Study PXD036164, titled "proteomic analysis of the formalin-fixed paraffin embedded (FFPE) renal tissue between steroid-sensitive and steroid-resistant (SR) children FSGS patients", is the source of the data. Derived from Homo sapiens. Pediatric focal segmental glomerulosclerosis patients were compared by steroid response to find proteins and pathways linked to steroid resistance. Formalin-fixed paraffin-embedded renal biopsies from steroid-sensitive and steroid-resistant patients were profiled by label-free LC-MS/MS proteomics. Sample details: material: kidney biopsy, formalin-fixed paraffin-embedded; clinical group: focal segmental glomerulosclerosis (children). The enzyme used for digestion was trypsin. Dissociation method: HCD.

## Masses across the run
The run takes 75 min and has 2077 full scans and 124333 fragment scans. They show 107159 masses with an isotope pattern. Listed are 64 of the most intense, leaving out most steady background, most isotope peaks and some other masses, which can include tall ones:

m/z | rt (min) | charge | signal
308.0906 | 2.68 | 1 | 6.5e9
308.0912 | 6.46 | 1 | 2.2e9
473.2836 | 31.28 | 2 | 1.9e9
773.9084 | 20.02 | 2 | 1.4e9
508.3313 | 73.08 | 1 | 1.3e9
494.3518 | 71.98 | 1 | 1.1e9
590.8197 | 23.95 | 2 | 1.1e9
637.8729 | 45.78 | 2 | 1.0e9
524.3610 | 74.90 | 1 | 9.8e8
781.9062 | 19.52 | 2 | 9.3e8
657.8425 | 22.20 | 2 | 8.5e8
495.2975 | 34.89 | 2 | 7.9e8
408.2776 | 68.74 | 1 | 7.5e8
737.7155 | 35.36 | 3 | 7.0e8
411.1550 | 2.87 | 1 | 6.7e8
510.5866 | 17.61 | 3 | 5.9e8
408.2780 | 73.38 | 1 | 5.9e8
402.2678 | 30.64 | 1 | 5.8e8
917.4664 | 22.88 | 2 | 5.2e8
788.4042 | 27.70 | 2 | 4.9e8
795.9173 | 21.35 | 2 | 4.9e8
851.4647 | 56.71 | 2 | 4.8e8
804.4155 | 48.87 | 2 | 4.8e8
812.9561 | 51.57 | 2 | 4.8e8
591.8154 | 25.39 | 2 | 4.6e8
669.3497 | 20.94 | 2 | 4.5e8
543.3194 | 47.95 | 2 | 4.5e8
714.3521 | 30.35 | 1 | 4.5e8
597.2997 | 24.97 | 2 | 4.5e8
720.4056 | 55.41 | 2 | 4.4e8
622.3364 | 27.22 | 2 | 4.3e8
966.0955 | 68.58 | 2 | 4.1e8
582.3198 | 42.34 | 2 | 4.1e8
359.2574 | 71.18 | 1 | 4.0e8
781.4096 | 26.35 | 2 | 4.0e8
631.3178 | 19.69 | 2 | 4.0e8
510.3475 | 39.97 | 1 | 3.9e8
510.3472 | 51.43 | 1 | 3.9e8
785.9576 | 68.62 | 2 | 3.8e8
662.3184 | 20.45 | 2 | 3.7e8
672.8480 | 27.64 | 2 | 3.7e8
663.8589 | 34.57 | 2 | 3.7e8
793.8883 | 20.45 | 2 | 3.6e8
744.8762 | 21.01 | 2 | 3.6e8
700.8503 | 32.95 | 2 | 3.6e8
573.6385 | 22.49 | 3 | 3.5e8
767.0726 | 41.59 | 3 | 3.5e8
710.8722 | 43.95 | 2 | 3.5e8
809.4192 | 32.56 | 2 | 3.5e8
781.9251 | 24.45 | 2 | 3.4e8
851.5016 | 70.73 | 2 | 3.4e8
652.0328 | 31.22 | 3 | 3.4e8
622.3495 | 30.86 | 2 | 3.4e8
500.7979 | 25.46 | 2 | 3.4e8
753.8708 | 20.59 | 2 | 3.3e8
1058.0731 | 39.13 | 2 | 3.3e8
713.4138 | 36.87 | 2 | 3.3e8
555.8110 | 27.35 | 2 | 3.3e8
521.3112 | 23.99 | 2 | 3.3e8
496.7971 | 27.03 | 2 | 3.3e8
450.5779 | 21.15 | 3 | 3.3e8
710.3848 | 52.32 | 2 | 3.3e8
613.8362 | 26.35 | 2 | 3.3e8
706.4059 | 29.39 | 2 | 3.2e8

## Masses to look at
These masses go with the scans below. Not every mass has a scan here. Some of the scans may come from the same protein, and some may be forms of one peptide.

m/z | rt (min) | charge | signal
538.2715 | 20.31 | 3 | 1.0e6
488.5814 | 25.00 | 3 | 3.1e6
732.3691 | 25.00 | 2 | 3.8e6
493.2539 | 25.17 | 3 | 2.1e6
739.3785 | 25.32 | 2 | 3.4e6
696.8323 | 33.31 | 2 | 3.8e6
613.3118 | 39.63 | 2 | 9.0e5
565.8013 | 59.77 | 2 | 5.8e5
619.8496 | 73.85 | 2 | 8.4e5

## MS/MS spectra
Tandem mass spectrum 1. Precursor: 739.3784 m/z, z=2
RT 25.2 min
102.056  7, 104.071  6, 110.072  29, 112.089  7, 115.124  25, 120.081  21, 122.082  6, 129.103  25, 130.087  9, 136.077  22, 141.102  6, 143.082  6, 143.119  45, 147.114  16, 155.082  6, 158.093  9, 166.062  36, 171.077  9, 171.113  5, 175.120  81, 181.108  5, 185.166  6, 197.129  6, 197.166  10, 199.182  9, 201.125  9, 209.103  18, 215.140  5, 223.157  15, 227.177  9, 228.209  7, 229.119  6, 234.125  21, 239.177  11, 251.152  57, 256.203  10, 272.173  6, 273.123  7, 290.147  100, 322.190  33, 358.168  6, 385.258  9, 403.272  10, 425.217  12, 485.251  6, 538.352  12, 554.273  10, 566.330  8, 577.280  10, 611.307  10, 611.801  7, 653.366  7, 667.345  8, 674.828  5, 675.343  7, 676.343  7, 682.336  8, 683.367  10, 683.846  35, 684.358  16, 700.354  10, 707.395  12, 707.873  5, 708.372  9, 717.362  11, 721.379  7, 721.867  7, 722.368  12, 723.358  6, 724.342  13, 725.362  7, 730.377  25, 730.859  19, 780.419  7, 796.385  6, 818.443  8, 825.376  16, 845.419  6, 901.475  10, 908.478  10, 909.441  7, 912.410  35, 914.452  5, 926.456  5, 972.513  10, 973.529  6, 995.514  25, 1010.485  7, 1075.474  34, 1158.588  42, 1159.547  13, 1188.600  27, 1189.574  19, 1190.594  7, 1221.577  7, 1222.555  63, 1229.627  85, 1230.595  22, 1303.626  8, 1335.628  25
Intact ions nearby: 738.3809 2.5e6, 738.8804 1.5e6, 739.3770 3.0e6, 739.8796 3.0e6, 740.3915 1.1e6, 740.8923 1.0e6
Possible identities:
#1 K(me)LFYSTFATDDR (0.90)
Annotation:
112.089: imm(R-17)
115.124: a1
120.081: imm(F)
136.077: imm(Y)
158.093: y1-17
175.120: y1
228.209: a2
239.177: b2-17
256.203: b2
273.123: y2-17
290.147: y2
385.258: b3-18
403.272: b3
653.366: b5
730.859: precursor-17(2+)
825.376: y7
912.410: y8
1075.474: y9
1188.600: b10
1303.626: b11
1335.628: y11

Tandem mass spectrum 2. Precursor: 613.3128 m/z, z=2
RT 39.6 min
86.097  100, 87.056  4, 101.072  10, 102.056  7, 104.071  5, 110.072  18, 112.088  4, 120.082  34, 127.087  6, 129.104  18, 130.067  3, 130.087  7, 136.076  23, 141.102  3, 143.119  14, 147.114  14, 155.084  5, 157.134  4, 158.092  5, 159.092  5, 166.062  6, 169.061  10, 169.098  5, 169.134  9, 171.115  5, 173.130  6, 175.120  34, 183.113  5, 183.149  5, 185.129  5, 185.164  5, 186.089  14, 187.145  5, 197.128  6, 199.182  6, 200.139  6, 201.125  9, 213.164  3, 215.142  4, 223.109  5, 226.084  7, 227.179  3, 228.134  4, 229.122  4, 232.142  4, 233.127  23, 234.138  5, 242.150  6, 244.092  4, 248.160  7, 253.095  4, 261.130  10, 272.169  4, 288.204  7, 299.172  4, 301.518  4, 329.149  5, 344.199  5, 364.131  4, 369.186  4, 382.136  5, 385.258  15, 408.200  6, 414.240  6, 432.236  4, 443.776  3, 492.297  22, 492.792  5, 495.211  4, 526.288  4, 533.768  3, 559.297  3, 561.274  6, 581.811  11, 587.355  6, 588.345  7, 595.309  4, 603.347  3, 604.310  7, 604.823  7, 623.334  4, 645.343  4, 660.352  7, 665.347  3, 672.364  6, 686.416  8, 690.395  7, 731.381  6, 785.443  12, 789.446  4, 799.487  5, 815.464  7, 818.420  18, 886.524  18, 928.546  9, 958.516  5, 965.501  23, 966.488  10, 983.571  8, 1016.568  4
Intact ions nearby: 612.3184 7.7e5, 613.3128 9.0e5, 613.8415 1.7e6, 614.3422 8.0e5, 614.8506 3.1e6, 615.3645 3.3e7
Possible identities:
#1 M(ox)LFSAVEWAR (0.99)
Annotation:
86.097: imm(L/I)
102.056: imm(E)
112.088: imm(R-17)
120.082: imm(F)
158.092: y1-17
159.092: imm(W)
175.120: y1
197.128: b2-64
261.130: b2
344.199: b3-64
408.200: b3
432.236: y3
561.274: y4
604.310: precursor-18(2+)
660.352: y5
665.347: b6
731.381: y6
818.420: y7
965.501: y8

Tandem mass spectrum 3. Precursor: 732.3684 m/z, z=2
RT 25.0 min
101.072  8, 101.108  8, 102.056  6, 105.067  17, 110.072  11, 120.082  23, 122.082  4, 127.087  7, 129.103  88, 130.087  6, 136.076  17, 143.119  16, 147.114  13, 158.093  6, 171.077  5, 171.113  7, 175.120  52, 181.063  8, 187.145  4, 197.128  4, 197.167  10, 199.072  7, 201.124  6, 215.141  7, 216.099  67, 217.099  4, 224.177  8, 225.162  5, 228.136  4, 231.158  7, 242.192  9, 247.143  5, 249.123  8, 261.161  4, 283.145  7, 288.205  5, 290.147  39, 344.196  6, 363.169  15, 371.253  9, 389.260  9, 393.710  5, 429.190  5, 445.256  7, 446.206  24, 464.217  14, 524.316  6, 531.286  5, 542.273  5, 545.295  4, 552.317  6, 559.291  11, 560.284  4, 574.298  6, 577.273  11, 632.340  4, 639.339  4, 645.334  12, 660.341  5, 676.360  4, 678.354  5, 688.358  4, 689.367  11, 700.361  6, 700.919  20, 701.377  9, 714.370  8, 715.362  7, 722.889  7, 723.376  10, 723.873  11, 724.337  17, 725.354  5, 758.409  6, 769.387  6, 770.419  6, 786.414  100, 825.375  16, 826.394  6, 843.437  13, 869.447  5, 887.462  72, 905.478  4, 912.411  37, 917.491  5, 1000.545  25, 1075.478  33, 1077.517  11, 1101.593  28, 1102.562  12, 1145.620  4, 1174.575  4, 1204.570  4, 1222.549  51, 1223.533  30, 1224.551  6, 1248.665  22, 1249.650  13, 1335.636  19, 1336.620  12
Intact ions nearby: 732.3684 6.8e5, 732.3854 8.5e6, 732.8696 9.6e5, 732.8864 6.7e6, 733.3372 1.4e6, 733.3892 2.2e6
Relative to scan 1, this peptide measures about 14.02 Da lighter. The peaks in common include scan 1's y1, y2, y7, y8, y9 and y11. Shifted by that mass: that scan's b3 to 389.260, b5 to 639.339, b10 to 1174.575.
Possible identities:
#1 KLFYSTFATDDR (0.99)
Annotation:
101.108: a1
120.082: imm(F)
136.076: imm(Y)
158.093: y1-17
175.120: y1
224.177: b2-18
225.162: b2-17
290.147: y2
389.260: b3
552.317: b4
639.339: b5
723.376: b6-17
724.337: y6
825.375: y7
869.447: b7-18
887.462: b7
912.411: y8
1075.478: y9
1174.575: b10
1222.549: y10
1335.636: y11
Probable co-eluting peptide: SQFTITPGSEQIR, charge 2, m/z 732.38; its peaks: b2 216.099, y2 288.205, b3 363.169, b4 464.217, y5 632.340, b6 678.354, y7 786.414, y9 1000.545, y10 1101.593, y11 1248.665

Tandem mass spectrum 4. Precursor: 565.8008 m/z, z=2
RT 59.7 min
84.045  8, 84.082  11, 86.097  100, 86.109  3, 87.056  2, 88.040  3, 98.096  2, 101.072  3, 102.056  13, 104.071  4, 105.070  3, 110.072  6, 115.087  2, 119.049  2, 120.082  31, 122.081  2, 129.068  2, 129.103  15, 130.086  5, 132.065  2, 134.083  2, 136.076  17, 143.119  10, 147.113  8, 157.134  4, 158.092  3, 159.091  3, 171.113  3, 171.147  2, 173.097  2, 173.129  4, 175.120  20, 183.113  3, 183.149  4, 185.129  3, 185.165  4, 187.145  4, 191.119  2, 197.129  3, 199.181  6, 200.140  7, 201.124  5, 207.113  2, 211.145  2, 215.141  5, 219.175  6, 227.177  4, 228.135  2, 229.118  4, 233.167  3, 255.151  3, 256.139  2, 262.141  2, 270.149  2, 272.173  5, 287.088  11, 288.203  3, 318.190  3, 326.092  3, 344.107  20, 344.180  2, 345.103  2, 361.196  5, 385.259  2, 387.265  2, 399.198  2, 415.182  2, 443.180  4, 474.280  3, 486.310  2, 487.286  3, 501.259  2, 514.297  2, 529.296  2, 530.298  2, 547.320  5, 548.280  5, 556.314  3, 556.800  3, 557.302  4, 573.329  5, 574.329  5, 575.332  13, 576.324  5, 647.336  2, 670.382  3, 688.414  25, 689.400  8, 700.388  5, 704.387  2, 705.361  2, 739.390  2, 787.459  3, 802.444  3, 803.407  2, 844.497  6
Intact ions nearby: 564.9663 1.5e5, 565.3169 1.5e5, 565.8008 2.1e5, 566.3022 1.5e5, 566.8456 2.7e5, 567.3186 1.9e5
Possible identities:
#1 (fo)-EEGVLTLWR (0.85)
Annotation:
84.045: imm(E-18)
86.097: imm(L/I)
102.056: imm(E)
158.092: y1-17
159.091: imm(W)
175.120: y1
287.088: b2
326.092: b3-18
344.107: b3
361.196: y2
415.182: a4
443.180: b4
474.280: y3
487.286: y8(2+)
556.800: precursor-18(2+)
557.302: precursor-18(2+) iso1
575.332: y4
688.414: y5
844.497: y7

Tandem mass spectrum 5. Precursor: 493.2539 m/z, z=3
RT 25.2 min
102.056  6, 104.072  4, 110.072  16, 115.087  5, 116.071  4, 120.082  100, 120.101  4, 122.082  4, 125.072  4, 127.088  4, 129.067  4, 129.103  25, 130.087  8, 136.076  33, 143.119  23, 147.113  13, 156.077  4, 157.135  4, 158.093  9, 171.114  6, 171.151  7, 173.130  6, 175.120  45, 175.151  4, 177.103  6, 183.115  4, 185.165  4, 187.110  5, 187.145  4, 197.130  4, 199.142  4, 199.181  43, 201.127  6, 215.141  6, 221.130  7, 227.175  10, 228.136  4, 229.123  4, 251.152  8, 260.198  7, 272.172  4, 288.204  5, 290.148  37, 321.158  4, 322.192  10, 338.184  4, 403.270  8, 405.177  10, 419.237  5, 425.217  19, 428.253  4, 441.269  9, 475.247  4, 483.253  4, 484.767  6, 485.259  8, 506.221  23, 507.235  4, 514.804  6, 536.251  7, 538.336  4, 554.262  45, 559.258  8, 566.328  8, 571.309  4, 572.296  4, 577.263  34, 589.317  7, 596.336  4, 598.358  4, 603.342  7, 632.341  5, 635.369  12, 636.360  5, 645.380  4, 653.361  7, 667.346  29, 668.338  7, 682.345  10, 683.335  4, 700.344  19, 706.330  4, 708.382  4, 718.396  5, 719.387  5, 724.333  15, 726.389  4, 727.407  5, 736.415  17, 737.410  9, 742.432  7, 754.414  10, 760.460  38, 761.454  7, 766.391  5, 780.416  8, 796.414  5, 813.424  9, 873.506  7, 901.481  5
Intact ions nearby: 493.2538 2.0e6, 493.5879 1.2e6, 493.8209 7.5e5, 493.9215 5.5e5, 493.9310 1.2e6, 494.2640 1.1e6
Same neutral mass as scan 1, at another charge and at about the same time. Shared peaks include scan 1's b3, b5, y1 and y2.
Possible identities:
#1 K(me)LFYSTFATDDR (0.85)
Annotation:
120.082: imm(F)
136.076: imm(Y)
158.093: y1-17
175.120: y1
290.148: y2
403.270: b3
405.177: y3
506.221: y4
538.336: a4
559.258: y5-18
566.328: b4
577.263: y5
653.361: b5
724.333: y6
736.415: b6-18
754.414: b6
901.481: b7

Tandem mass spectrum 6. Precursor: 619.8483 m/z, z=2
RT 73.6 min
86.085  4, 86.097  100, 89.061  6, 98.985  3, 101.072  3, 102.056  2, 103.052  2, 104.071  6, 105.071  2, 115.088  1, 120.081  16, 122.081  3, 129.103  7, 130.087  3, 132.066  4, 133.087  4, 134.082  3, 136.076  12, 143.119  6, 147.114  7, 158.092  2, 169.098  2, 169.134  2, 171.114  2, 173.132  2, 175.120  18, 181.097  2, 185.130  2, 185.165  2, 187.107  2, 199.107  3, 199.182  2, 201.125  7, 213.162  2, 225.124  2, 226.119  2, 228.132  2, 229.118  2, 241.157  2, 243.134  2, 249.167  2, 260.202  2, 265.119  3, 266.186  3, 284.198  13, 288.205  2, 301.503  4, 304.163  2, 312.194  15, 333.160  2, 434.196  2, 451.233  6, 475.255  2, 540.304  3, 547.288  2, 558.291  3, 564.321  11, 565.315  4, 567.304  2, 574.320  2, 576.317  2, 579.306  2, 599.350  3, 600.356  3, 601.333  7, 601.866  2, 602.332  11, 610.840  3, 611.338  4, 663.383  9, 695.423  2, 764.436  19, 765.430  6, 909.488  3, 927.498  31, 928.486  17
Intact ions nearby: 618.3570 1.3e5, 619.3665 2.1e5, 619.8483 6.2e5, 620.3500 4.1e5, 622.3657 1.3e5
Possible identities:
#1 (fo)-LGIYTVLFER (0.85)
Annotation:
86.097: imm(L/I)
102.056: imm(E)
120.081: imm(F)
136.076: imm(Y)
158.092: y1-17
171.114: a2
175.120: y1
181.097: b2-18
185.165: internal-VL-28
199.107: b2
201.125: internal-TV
213.162: internal-VL
265.119: internal-YT
284.198: a3
304.163: y2
312.194: b3
451.233: y3
475.255: b4
540.304: y9-18(2+)
547.288: y4-17
558.291: b5-18
564.321: y4
610.840: precursor-18(2+)
611.338: precursor-17(2+)
663.383: y5
764.436: y6
909.488: y7-18
927.498: y7

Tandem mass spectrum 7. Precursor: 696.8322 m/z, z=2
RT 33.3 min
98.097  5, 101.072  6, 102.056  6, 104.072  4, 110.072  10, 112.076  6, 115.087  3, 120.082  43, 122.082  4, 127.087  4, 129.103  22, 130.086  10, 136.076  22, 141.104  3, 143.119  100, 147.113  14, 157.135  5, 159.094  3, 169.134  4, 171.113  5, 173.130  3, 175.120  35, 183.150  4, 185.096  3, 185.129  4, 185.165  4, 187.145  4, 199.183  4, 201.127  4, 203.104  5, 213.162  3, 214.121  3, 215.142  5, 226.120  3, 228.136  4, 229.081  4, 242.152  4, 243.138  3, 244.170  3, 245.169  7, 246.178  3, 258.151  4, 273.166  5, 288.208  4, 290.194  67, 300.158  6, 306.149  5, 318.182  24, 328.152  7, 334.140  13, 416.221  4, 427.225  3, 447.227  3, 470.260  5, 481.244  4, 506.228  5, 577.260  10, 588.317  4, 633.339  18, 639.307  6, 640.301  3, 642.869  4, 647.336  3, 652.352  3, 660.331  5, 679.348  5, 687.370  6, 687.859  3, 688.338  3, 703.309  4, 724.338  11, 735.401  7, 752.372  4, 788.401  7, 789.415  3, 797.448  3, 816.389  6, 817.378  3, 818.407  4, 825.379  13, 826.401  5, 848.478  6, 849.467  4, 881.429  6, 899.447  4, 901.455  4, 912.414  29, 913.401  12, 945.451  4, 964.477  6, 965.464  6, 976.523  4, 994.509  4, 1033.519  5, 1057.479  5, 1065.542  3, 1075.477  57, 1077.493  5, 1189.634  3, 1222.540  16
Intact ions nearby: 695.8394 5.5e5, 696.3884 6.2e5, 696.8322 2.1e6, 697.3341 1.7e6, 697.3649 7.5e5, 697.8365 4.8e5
Relative to scan 3, the neutral mass is about 71.07 Da lighter. Recurring here: that scan's y1, y6, y7, y8, y9 and y10. Shifted by that mass: scan 3's b3 to 318.182 (b2 here), b4 to 481.244 (b3 here), b7 to 816.389 (b6 here).
Possible identities:
#1 (cam)-LFYSTFATDDR (0.80)
Annotation:
120.082: imm(F)
136.076: imm(Y)
143.119: a1
171.113: b1
175.120: y1
318.182: b2
481.244: b3
506.228: y4
577.260: y5
724.338: y6
788.401: a6
816.389: b6
825.379: y7
912.414: y8
1057.479: y9-18
1075.477: y9
1222.540: y10

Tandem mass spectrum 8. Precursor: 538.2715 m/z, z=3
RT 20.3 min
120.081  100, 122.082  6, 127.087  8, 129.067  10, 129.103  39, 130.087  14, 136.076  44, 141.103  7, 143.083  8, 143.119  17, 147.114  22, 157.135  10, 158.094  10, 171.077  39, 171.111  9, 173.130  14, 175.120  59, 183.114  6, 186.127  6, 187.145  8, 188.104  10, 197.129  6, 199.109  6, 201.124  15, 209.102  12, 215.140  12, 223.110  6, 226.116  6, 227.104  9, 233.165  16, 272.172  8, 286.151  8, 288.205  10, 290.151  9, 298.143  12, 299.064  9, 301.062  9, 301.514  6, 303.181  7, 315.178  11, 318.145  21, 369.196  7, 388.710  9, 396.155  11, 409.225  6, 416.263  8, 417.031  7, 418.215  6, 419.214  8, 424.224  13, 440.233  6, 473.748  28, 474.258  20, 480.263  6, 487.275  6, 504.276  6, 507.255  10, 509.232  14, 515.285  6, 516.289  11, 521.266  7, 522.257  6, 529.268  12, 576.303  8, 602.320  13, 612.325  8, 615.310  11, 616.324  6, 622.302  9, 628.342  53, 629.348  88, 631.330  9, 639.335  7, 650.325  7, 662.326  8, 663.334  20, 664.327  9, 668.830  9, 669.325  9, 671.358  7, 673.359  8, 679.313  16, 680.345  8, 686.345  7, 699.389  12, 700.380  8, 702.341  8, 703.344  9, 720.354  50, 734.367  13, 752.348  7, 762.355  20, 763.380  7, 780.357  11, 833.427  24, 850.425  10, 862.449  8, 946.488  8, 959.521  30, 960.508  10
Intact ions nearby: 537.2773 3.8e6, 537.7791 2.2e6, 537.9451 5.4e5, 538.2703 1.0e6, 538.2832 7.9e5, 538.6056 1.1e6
Possible identities:
#1 AHGQDLGTLGSC(cam)LQR (0.99)
Annotation:
158.094: y1-17
175.120: y1
209.102: b2
286.151: y2-17
303.181: y2
416.263: y3
576.303: y4
622.302: b6
663.334: y5
679.313: b7
702.341: y6-18
720.354: y6
762.355: b8-18
780.357: b8
833.427: y7

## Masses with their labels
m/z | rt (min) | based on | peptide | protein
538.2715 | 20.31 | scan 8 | AHGQDLGTLGSC(cam)LQR | COL4A3
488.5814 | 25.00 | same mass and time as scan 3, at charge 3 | KLFYSTFATDDR | ECHS1
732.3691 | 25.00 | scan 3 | KLFYSTFATDDR | ECHS1
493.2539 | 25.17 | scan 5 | K(me)LFYSTFATDDR | ECHS1
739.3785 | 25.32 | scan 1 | K(me)LFYSTFATDDR | ECHS1
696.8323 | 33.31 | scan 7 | (cam)-LFYSTFATDDR (uncertain) | ECHS1, if the peptide is right
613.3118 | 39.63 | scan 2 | M(ox)LFSAVEWAR | NR2F2
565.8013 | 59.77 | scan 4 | (fo)-EEGVLTLWR | SLC25A11
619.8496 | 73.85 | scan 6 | (fo)-LGIYTVLFER | SLC25A11

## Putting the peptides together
- Scans 4 and 6: 2 peptides of Mitochondrial 2-oxoglutarate/malate carrier protein (SLC25A11, Q02978). These scans cover residues 99-108 and 174-182 of its 314 residues.